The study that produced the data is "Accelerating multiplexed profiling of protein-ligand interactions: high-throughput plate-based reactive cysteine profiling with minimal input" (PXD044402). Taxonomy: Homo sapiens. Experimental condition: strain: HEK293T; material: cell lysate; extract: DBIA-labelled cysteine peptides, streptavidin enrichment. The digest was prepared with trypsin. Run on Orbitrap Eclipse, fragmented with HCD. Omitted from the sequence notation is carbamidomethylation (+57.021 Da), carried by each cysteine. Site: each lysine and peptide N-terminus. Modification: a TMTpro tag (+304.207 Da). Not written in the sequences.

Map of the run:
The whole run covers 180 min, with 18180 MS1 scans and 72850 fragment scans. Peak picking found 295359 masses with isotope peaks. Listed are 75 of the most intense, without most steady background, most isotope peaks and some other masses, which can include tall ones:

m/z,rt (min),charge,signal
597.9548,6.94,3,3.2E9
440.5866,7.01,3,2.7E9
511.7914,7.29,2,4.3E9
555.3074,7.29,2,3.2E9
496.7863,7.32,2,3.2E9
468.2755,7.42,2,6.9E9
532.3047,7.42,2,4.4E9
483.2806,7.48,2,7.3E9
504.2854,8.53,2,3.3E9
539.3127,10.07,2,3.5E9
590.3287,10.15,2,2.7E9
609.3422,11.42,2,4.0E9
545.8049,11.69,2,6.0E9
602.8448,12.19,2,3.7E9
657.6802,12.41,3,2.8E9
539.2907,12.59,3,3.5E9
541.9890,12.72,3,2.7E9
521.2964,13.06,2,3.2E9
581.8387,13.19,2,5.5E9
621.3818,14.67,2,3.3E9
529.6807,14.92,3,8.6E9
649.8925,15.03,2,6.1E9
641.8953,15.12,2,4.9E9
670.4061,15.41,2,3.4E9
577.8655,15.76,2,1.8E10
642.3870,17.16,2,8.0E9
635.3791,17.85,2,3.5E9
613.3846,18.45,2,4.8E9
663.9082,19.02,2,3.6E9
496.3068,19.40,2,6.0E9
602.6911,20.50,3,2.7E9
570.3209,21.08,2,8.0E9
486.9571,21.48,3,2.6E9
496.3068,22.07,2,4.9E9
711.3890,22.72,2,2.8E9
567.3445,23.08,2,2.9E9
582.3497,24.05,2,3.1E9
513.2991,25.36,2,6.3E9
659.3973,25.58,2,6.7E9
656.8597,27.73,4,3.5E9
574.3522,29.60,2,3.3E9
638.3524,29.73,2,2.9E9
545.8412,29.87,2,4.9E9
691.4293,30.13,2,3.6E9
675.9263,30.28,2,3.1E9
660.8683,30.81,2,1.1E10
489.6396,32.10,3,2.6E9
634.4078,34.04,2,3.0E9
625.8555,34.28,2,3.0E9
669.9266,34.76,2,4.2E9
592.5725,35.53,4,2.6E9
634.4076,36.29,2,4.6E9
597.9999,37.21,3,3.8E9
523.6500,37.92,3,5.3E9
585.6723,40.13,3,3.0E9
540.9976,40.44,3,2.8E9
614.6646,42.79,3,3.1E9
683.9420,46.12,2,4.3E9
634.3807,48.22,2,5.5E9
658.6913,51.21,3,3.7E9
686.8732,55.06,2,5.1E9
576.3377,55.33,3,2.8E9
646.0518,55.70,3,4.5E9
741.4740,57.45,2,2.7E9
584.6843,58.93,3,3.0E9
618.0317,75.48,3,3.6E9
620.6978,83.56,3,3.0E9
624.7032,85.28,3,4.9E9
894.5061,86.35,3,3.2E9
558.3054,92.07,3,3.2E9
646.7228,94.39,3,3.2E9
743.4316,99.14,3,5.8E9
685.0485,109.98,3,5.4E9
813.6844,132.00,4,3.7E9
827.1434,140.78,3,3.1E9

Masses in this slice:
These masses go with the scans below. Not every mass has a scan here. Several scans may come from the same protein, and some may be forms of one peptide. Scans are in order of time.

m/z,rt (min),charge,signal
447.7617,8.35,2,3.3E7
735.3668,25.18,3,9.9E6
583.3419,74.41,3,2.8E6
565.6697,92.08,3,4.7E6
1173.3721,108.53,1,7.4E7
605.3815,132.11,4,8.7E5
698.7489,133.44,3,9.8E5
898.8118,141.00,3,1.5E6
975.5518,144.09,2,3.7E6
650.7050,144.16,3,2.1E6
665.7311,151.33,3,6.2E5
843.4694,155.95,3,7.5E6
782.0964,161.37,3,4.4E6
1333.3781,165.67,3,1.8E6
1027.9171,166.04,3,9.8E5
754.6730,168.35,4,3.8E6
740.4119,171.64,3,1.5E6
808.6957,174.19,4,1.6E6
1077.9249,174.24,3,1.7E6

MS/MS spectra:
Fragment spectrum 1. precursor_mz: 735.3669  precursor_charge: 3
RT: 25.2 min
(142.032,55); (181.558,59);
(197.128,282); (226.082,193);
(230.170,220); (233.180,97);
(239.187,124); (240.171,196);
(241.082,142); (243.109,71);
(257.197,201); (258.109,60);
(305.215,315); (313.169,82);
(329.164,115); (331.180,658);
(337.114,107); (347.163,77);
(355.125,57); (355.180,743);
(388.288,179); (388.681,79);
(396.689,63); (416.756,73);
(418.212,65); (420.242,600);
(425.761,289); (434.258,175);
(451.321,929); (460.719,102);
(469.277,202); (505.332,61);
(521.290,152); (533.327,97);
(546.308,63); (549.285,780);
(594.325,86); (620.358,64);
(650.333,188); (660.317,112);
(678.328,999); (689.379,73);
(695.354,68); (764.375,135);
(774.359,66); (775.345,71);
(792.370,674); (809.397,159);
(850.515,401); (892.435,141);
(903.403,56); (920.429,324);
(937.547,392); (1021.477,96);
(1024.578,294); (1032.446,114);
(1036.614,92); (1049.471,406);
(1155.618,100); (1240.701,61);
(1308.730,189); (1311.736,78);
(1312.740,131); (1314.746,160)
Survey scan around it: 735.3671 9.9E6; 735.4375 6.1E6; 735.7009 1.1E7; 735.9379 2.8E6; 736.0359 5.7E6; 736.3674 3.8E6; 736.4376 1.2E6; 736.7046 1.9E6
Peak identities:
y1+ +K 451.321
b1+ +D 420.242
b2+ +E 549.285
b3+ +E 678.328
b4+ +N 792.370
b3-H2O+ 660.317
b4-H2O+ 774.359
b4-NH3+ 775.345
a2+ 521.290
a3+ 650.333
a4+ 764.375
whole tag 305.215
Possible peptides:
- DEENGEDRDTASEK as its M+1 isotope: uncertain
Source protein: WD repeat-containing protein 43 (WDR43, Q15061), if the peptide is right

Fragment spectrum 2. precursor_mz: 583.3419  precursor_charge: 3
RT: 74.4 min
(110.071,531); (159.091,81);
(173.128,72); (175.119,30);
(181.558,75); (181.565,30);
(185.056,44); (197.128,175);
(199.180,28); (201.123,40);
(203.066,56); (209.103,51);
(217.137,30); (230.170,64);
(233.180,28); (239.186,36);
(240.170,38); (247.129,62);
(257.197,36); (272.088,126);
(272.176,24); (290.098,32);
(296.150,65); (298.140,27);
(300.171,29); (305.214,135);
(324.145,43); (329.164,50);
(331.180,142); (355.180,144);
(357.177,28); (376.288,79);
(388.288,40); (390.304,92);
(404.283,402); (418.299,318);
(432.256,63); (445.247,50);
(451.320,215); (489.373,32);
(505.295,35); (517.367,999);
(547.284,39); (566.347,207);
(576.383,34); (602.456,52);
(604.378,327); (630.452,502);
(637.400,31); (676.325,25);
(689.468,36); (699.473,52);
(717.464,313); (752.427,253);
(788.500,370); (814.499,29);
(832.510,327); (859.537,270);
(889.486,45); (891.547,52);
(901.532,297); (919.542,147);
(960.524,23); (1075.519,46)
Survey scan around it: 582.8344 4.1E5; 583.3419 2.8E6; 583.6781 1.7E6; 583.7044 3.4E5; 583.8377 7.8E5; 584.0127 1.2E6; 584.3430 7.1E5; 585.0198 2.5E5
Peak identities:
y1+ +K 451.320
y2+ +D 566.347
y3+ +W 752.427
y4+ +H 889.486
y4++ 445.247
y5+ +A 960.524
b1+ +I 418.299
b2+ +W 604.378
b3+ +L 717.464
b4+ +A 788.500
b5+ +A 859.537
a1+ 390.304
a2+ 576.383
a3+ 689.468
immonium H 110.071
immonium W 159.091
whole tag 305.214
Possible peptides:
- IWLAAHWDK: secure
Source protein: Double-strand-break repair protein rad21 homolog (RAD21, O60216)

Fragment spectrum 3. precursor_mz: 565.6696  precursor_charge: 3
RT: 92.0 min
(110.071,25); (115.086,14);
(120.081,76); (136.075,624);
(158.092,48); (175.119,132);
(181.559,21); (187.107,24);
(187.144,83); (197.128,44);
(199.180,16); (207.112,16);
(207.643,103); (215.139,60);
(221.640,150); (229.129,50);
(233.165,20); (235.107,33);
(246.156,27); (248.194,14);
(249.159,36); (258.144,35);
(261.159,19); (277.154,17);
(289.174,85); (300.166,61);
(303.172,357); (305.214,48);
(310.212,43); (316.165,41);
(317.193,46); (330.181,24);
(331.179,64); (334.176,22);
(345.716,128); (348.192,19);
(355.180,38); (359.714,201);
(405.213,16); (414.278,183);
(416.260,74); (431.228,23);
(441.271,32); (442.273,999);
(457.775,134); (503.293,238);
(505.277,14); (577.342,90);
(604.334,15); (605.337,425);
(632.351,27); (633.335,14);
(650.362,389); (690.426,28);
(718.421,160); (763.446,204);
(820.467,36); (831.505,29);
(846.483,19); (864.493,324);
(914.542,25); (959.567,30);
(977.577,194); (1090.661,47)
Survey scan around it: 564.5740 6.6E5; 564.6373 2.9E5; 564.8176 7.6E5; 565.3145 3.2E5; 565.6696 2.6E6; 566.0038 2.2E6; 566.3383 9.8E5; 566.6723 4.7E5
Peak identities:
y1+ +R 175.119
y2+ +A 246.156
y3+ +A 317.193
y4+ +V 416.260
y5+ +S 503.293
y6+ +F 650.362
y7+ +L 763.446
y8+ +T 864.493
y9+ +L 977.577
y10+ +L 1090.661
b1+ +H 442.273
b1++ 221.640
b2+ +Y 605.337
b2++ 303.172
b3+ +L 718.421
b3++ 359.714
b4+ +L 831.505
y1-NH3+ 158.092
y2-NH3+ 229.129
y3-NH3+ 300.166
y6-H2O+ 632.351
y6-NH3+ 633.335
y8-H2O+ 846.483
y9-H2O+ 959.567
b5-H2O+ 914.542
b5-H2O++ 457.775
a1+ 414.278
a2+ 577.342
a3+ 690.426
int. SV 187.107
int. LT-CO 187.144
int. LT-H2O 197.128
int. FS-CO 207.112
int. LT 215.139
int. LF-CO 233.165
int. FS 235.107
int. YL-CO 249.159
int. SVA 258.144
int. LF 261.159
int. YL 277.154
int. FSV-H2O 316.165
int. LFS-H2O 330.181
int. FSV 334.176
int. LFS 348.192
int. FSVA 405.213
immonium H 110.071
immonium F 120.081
immonium Y 136.075
whole tag 305.214
Possible peptides:
- HYLLTLFSVAAR: secure
Source protein: A disintegrin and metalloproteinase with thrombospondin motifs 1 (ADAMTS1, Q9UHI8)

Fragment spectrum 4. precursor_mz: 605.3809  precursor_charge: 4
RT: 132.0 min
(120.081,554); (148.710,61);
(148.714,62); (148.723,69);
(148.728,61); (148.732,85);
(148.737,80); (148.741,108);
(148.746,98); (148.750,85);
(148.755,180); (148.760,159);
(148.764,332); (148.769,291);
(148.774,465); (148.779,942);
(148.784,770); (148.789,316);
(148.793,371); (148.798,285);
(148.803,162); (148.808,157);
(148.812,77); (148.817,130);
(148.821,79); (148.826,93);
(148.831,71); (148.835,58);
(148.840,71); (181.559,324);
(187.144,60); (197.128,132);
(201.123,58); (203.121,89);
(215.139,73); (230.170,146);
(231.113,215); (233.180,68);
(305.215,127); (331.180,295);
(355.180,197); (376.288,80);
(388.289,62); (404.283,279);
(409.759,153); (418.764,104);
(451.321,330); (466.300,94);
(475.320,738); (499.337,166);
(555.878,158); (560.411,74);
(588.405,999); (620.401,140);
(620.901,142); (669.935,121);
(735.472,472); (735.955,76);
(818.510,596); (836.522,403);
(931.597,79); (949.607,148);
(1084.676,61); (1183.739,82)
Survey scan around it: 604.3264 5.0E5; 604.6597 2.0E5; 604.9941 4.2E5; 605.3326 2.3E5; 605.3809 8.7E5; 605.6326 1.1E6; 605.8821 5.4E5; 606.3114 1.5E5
Peak identities:
y1+ +K 451.321
y3++ +NK 499.337
y4++ +I 555.878
y5++ +E 620.401
y6++ +V 669.935
b1+ +V 404.283
b2+ +A 475.320
b3+ +I 588.405
b4+ +F 735.472
b5+ +T 836.522
b6+ +L 949.607
b5-H2O+ 818.510
b6-H2O+ 931.597
a1+ 376.288
a3+ 560.411
immonium F 120.081
whole tag 305.215
y5++ 13C 620.901
Possible peptides:
- VAIFTLMVEINKK: secure
Source protein: Transcription intermediary factor 1-alpha (TRIM24, O15164)

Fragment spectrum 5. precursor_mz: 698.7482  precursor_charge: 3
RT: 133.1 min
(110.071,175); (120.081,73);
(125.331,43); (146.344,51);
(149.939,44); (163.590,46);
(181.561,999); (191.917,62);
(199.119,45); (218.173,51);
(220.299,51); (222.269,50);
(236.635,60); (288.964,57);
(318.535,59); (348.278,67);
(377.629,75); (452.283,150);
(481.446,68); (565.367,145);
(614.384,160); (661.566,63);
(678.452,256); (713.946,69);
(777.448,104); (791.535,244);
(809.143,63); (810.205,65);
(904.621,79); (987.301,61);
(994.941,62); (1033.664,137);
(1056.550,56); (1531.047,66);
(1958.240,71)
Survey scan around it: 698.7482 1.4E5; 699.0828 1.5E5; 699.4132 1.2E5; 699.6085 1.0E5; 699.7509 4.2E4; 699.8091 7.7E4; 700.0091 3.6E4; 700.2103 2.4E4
Peak identities:
y2+ +YK 614.384
y3+ +Y 777.448
b1+ +F 452.283
b2+ +I 565.367
b3+ +L 678.452
b4+ +L 791.535
b5+ +L 904.621
b6+ +E 1033.664
immonium H 110.071
immonium F 120.081
Possible peptides:
- FILLLEFHYYK: secure
Source protein: Nesprin-2 (SYNE2, Q8WXH0)

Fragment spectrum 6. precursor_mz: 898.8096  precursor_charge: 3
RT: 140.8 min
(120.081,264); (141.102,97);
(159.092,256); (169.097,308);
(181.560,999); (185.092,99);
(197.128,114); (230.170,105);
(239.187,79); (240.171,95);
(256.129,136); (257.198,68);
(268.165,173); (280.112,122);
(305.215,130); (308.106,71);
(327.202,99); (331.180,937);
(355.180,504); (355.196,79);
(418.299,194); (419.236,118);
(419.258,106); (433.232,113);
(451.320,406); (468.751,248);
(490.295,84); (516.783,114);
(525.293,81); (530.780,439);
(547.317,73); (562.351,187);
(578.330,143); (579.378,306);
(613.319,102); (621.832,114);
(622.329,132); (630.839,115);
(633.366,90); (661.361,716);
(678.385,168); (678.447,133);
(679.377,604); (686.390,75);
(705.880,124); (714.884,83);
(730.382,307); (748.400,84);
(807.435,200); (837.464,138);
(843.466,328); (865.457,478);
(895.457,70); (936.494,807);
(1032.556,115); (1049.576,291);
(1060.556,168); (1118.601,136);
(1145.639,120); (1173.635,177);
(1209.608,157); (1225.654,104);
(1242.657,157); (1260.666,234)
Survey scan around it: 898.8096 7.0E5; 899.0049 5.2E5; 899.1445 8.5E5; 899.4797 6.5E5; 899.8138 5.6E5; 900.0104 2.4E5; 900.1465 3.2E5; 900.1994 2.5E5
Peak identities:
y1+ +K 451.320
y2+ +Q 579.378
y3+ +V 678.447
y8+ 1225.654
b1+ +L 418.299
b2+ +C 578.330
b3+ +T 679.377
b4+ +W 865.457
b5+ +A 936.494
b6+ +I 1049.576
b7+ +C 1209.608
y2-NH3+ 562.351
b3-H2O+ 661.361
a4+ 837.464
immonium F 120.081
immonium W 159.092
whole tag 305.215
Possible peptides:
- LCTWAICFLTTSEEVQK: secure
Source protein: Cytochrome P450 20A1 (CYP20A1, Q6UW02)

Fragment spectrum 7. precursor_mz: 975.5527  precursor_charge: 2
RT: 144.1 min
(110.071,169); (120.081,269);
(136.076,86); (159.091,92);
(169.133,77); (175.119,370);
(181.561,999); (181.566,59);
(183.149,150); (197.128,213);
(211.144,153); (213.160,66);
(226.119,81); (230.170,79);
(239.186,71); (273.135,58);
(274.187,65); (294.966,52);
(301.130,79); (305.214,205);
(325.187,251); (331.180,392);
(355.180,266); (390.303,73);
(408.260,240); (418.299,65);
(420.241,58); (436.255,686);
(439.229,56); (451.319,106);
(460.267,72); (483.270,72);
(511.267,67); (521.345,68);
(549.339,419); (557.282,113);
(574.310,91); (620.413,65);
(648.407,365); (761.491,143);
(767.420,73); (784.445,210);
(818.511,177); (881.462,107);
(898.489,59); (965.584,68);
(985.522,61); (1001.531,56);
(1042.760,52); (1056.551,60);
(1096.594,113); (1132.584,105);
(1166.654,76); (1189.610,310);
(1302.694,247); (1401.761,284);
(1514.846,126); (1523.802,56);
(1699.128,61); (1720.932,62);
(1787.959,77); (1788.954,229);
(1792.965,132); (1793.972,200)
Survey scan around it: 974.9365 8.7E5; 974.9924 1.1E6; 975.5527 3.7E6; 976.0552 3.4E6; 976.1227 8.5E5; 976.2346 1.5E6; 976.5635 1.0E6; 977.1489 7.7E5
Peak identities:
y1+ +R 175.119
y2+ +V 274.187
y3+ +W 460.267
y4+ +N 574.310
y6+ +PI 784.445
y7+ +N 898.489
y8+ +S 985.522
y9+ +F 1132.584
y10+ +G 1189.610
y11+ +L 1302.694
y12+ +V 1401.761
y13+ +I 1514.846
b1+ +M 436.255
b2+ +I 549.339
b3+ +V 648.407
b4+ +L 761.491
b5+ +G 818.511
b6+ +F 965.584
b8+ +SN 1166.654
y4-NH3+ 557.282
y6-NH3+ 767.420
y7-NH3+ 881.462
a1+ 408.260
a2+ 521.345
a3+ 620.413
int. PI-CO 183.149
int. PI 211.144
int. IV 213.160
int. NW-CO 273.135
int. NW 301.130
int. NPI 325.187
int. NPIN 439.229
int. PINW 511.267
immonium F 120.081
immonium W 159.091
whole tag 305.214
Possible peptides:
- MIVLGFSNPINWVR: secure
Source protein: m-AAA protease-interacting protein 1, mitochondrial (MAIP1, Q8WWC4)

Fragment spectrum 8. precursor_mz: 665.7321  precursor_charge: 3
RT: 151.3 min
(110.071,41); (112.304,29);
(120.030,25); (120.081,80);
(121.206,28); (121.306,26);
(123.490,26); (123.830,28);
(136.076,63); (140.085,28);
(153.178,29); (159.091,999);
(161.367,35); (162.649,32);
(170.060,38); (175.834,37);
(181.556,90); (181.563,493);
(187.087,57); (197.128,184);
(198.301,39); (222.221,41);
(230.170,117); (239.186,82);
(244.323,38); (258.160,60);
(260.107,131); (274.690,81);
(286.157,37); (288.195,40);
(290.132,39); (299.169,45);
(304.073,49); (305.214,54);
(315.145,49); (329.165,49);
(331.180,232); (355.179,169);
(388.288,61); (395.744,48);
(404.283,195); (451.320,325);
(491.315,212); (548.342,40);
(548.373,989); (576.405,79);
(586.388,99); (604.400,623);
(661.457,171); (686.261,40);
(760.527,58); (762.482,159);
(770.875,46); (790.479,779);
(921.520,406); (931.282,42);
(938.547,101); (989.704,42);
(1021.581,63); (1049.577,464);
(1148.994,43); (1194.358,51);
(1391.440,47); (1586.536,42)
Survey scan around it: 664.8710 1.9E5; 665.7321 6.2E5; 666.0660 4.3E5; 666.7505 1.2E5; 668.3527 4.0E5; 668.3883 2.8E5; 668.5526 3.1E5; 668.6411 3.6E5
Peak identities:
y1+ +K 451.320
y2+ +P 548.373
y2++ 274.690
y3+ +L 661.457
y4+ +V 760.527
b1+ +V 404.283
b2+ +S 491.315
b3+ +L 604.400
b4+ +W 790.479
b5+ +M 921.520
b6+ +Q 1049.577
b3-H2O+ 586.388
a3+ 576.405
a4+ 762.482
a6+ 1021.581
int. WV-CO 258.160
int. MQ 260.107
int. WV 286.157
int. QW 315.145
immonium W 159.091
whole tag 305.214
Possible peptides:
- VSLWMQWVLPK: secure
Source protein: Intermembrane lipid transfer protein VPS13B (VPS13B, Q7Z7G8)

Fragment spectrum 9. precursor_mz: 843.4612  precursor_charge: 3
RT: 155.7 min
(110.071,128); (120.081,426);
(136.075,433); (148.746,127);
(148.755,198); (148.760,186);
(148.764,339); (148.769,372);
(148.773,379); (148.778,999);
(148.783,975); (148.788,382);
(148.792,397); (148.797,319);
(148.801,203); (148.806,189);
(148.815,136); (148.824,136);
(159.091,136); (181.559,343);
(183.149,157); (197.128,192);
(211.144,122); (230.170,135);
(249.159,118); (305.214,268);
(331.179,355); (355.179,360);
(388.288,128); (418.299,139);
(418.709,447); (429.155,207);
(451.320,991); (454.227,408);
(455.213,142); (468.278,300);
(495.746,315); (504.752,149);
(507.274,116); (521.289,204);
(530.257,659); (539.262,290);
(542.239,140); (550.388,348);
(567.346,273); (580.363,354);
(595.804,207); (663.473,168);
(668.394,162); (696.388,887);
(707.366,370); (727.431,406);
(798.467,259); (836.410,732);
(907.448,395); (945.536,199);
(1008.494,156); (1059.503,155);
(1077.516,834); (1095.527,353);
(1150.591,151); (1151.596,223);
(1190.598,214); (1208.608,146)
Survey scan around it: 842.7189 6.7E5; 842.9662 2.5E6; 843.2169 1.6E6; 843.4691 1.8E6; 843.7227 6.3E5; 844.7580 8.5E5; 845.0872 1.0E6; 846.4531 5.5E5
Peak identities:
y1+ +K 451.320
y2+ +E 580.363
y3+ +F 727.431
y4+ +A 798.467
y5+ +F 945.536
b2+ +SE 521.289
b3+ +W 707.366
b4+ +E 836.410
b5+ +A 907.448
b6+ +T 1008.494
b7+ +S 1095.527
b8+ +I 1208.608
b7-H2O+ 1077.516
b8-H2O+ 1190.598
immonium F 120.081
immonium Y 136.075
immonium W 159.091
whole tag 305.214
Possible peptides:
- SEWEATSIYLVFAFEK: secure
Source protein: mRNA cap guanine-N(7) methyltransferase (RNMT, O43148)

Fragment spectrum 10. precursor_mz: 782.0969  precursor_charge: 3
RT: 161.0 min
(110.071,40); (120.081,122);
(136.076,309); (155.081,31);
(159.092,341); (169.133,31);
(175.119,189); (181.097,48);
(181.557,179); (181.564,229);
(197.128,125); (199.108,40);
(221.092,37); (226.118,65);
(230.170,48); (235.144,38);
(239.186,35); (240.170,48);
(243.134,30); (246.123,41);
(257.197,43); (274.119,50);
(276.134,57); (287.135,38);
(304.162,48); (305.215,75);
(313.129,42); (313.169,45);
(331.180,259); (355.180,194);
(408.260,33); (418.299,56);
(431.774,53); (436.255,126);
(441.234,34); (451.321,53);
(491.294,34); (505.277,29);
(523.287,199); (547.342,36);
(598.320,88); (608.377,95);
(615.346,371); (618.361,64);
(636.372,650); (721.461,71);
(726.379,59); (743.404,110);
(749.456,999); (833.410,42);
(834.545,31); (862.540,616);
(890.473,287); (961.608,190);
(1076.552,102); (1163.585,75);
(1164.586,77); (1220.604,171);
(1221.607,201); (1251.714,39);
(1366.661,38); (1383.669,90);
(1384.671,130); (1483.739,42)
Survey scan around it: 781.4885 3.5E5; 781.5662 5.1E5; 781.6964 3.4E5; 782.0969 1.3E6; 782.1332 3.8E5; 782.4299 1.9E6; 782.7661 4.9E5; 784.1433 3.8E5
Peak identities:
y1+ +R 175.119
y2+ +E 304.162
y5+ +PTI 615.346
y6+ +Q 743.404
y7+ +F 890.473
y8+ +W 1076.552
y9+ +S 1163.585
y10+ +G 1220.604
y11+ +Y 1383.669
b1+ +M 436.255
b2+ +S 523.287
b3+ +L 636.372
b4+ +L 749.456
b5+ +L 862.540
b6+ +V 961.608
y2-NH3+ 287.135
y5-NH3+ 598.320
y6-NH3+ 726.379
b2-H2O+ 505.277
b3-H2O+ 618.361
a1+ 408.260
a3+ 608.377
a4+ 721.461
a5+ 834.545
int. PT-H2O 181.097
int. PT 199.108
int. YG 221.092
int. QP 226.118
int. IE 243.134
int. SW-CO 246.123
int. SW 274.119
int. FQ 276.134
int. PTIE 441.234
immonium F 120.081
immonium Y 136.076
immonium W 159.092
whole tag 305.215
y9+ 13C 1164.586
y10+ 13C 1221.607
y11+ 13C 1384.671
Possible peptides:
- MSLLLVYGSWFQPTIER: secure
Source protein: WD repeat-containing protein 43 (WDR43, Q15061)

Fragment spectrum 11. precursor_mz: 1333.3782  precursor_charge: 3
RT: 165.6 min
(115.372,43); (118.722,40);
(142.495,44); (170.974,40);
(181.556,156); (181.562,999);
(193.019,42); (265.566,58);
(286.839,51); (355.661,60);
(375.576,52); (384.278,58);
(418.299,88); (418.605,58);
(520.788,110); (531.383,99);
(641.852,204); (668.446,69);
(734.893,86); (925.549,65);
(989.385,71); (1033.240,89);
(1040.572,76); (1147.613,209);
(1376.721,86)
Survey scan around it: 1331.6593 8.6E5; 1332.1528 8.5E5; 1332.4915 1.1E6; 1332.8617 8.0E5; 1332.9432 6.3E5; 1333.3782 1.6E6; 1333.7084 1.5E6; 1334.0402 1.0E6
Peak identities:
y11+ 1147.613
y13+ +TQ 1376.721
b1+ +L 418.299
b2+ +I 531.383
b3+ +H 668.446
b5+ +EQ 925.549
b6+ +D 1040.572
b6++ 520.788
b8++ +LE 641.852
b9++ +W 734.893
Possible peptides:
- LIHEQDLEWLQQADVVVAEVTQPSLGVGYELGR as its M+2 isotope: probable
Source protein: 5-hydroxymethyl-dUMP N-hydrolase (DNPH1, O43598)

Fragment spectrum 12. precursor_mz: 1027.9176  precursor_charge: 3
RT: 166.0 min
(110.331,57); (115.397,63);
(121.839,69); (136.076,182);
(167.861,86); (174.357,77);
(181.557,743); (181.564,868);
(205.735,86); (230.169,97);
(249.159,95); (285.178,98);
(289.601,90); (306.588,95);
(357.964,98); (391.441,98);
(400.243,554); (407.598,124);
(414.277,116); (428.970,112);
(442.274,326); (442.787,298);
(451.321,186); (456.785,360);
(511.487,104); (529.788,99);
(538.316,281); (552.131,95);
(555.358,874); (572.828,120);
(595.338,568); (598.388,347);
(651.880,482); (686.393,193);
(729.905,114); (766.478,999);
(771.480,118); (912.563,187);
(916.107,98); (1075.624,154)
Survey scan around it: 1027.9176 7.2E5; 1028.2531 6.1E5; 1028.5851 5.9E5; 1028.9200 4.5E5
Peak identities:
y1+ +K 451.321
y2+ +F 598.388
y4+ +PA 766.478
b1+ +H 442.274
b2+ +L 555.358
b4++ +PF 400.243
b5+ +I 912.563
b5++ 456.785
b6+ +Y 1075.624
b6++ 538.316
b7++ +N 595.338
b8++ +L 651.880
b9-H2O++ 686.393
b10-H2O++ 729.905
a1+ 414.277
immonium Y 136.076
Possible peptides:
- HLPFIYNLSSISIYSYLPAFK: secure
Source protein: Glycogenin-1 (GYG1, P46976)

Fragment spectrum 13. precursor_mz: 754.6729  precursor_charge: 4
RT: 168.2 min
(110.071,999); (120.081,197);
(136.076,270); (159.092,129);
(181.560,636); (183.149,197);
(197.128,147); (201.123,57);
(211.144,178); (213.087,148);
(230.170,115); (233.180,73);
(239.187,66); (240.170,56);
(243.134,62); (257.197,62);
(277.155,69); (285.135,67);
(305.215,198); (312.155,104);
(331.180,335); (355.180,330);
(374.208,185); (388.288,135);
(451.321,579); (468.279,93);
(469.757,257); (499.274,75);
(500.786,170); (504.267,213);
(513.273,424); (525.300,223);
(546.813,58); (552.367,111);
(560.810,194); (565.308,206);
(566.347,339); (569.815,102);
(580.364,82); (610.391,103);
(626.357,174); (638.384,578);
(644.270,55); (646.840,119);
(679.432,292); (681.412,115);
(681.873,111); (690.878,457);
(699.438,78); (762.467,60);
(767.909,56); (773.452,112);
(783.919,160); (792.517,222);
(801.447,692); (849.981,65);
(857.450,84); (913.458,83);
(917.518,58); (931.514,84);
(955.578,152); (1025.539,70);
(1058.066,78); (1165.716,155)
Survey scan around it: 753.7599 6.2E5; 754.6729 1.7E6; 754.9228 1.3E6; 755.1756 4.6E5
Peak identities:
y1+ +K 451.321
y2+ +D 566.347
y3+ +L 679.432
y4+ +L 792.517
y5+ +Y 955.578
y7+ +PL 1165.716
b1+ +Y 468.279
b2+ +G 525.300
b3+ +L 638.384
b4+ +Y 801.447
b5++ +H 469.757
b6+ +S 1025.539
b6++ 513.273
b7++ +L 569.815
b8++ +L 626.357
b9++ +E 690.878
b10++ +W 783.919
b11++ +F 857.450
b6-H2O++ 504.267
b7-H2O++ 560.810
b9-H2O++ 681.873
a3+ 610.391
a4+ 773.452
int. PL-CO 183.149
int. SL 201.123
int. PL 211.144
int. LE 243.134
int. LY 277.155
int. FH 285.135
int. PLY 374.208
immonium H 110.071
immonium F 120.081
immonium Y 136.076
immonium W 159.092
whole tag 305.215
Possible peptides:
- YGLYHSLLEWFHPLYLLDK: secure
Source protein: Tissue alpha-L-fucosidase (FUCA1, P04066)

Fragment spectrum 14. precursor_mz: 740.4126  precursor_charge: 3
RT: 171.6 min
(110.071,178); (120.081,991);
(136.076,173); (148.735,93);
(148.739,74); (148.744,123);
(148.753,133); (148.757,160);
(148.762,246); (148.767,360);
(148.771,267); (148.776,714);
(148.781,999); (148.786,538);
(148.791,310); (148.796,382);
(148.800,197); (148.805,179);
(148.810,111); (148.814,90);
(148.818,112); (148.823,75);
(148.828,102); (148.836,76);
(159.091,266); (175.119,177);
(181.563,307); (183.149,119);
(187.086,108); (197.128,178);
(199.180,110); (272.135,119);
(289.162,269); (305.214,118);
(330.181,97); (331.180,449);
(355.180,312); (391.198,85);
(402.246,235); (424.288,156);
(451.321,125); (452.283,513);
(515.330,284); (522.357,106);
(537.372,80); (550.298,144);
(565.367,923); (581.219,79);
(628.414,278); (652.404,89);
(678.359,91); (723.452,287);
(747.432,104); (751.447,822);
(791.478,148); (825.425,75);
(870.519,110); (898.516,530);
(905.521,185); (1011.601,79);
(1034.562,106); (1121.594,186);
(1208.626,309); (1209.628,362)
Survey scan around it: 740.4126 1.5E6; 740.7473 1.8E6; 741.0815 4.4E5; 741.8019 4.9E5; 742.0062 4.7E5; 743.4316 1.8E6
Peak identities:
y1+ +R 175.119
y3+ +GG 289.162
y4+ +I 402.246
y5+ +I 515.330
y6+ +L 628.414
y7+ +Y 791.478
y8+ +N 905.521
y9+ +E 1034.562
y10+ +S 1121.594
y11+ +S 1208.626
b1+ +F 452.283
b2+ +L 565.367
b3+ +W 751.447
b4+ +F 898.516
b5+ +I 1011.601
y3-NH3+ 272.135
a1+ 424.288
a2+ 537.372
a3+ 723.452
a4+ 870.519
int. NYL 391.198
immonium F 120.081
immonium Y 136.076
immonium W 159.091
whole tag 305.214
y11+ 13C 1209.628
Possible peptides:
- FLWFISSENYLIIGGR: secure
Source protein: Ribosome quality control complex subunit NEMF (NEMF, O60524)

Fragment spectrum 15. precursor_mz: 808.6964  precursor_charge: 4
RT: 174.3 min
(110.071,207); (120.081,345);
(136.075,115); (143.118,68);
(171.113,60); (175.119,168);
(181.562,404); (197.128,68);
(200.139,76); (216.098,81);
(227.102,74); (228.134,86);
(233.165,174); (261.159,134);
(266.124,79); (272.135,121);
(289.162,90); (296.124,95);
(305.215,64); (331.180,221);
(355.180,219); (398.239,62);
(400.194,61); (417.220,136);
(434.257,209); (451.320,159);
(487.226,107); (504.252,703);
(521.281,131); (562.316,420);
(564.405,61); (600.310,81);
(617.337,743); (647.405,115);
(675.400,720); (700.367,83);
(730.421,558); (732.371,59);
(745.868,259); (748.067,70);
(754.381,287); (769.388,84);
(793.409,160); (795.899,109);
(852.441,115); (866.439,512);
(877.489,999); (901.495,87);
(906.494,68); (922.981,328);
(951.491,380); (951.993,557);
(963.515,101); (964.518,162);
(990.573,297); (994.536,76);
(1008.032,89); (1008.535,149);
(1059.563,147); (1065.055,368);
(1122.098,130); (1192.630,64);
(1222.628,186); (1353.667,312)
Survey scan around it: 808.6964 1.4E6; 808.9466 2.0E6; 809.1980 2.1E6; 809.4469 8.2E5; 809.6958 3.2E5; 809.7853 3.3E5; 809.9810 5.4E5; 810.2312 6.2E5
Peak identities:
y1+ +R 175.119
y2+ +N 289.162
y3+ +Q 417.220
y4+ +S 504.252
y5+ +L 617.337
y6+ +L 730.421
y7+ +F 877.489
y8+ +L 990.573
b1+ +E 434.257
b2+ +Q 562.316
b3+ +L 675.400
b5+ +PE 901.495
b7+ +SA 1059.563
b8+ +Y 1222.628
b9+ +M 1353.667
b10++ +H 745.868
b12++ +QL 866.439
b13++ +L 922.981
b14++ +G 951.491
b15++ +L 1008.032
b16++ +N 1065.055
y2-NH3+ 272.135
y3-NH3+ 400.194
y4-NH3+ 487.226
y5-NH3+ 600.310
a3+ 647.405
int. LG-CO 143.118
int. LG 171.113
int. LN-CO 200.139
int. SQ 216.098
int. PE 227.102
int. LN 228.134
int. LF-CO 233.165
int. LF 261.159
int. HQ 266.124
int. LGLN 398.239
immonium H 110.071
immonium F 120.081
immonium Y 136.075
whole tag 305.215
b14++ 13C 951.993
b15++ 13C 1008.535
Possible peptides:
- EQLPESAYMHQLLGLNLLFLLSQNR: secure
Source protein: 26S proteasome non-ATPase regulatory subunit 8 (PSMD8, P48556)

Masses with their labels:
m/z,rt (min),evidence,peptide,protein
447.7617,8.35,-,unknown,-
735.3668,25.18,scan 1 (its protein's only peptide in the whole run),DEENGEDRDTASEK as its M+1 isotope (only a guess),"WDR43, if the peptide is right (rests on one peptide)"
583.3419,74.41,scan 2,IWLAAHWDK,RAD21
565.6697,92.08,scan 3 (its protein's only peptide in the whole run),HYLLTLFSVAAR,ADAMTS1 (rests on one peptide)
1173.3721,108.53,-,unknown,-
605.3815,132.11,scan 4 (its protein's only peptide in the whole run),VAIFTLMVEINKK,TRIM24 (rests on one peptide)
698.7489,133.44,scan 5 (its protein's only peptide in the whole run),FILLLEFHYYK,SYNE2 (rests on one peptide)
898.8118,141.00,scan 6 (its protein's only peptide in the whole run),LCTWAICFLTTSEEVQK,CYP20A1 (rests on one peptide)
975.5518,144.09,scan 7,MIVLGFSNPINWVR,MAIP1
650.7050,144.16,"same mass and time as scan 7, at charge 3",MIVLGFSNPINWVR,MAIP1
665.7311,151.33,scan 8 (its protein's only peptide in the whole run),VSLWMQWVLPK,VPS13B (rests on one peptide)
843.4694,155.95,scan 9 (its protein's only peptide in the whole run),SEWEATSIYLVFAFEK,RNMT (rests on one peptide)
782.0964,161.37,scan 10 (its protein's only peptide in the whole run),MSLLLVYGSWFQPTIER,WDR43 (rests on one peptide)
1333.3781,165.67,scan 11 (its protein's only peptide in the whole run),LIHEQDLEWLQQADVVVAEVTQPSLGVGYELGR as its M+2 isotope,DNPH1 (rests on one peptide)
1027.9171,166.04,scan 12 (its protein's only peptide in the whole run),HLPFIYNLSSISIYSYLPAFK,GYG1 (rests on one peptide)
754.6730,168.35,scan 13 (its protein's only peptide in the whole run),YGLYHSLLEWFHPLYLLDK,FUCA1 (rests on one peptide)
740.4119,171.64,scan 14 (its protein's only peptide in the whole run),FLWFISSENYLIIGGR,NEMF (rests on one peptide)
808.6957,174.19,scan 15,EQLPESAYMHQLLGLNLLFLLSQNR,PSMD8
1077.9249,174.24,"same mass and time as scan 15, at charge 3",EQLPESAYMHQLLGLNLLFLLSQNR,PSMD8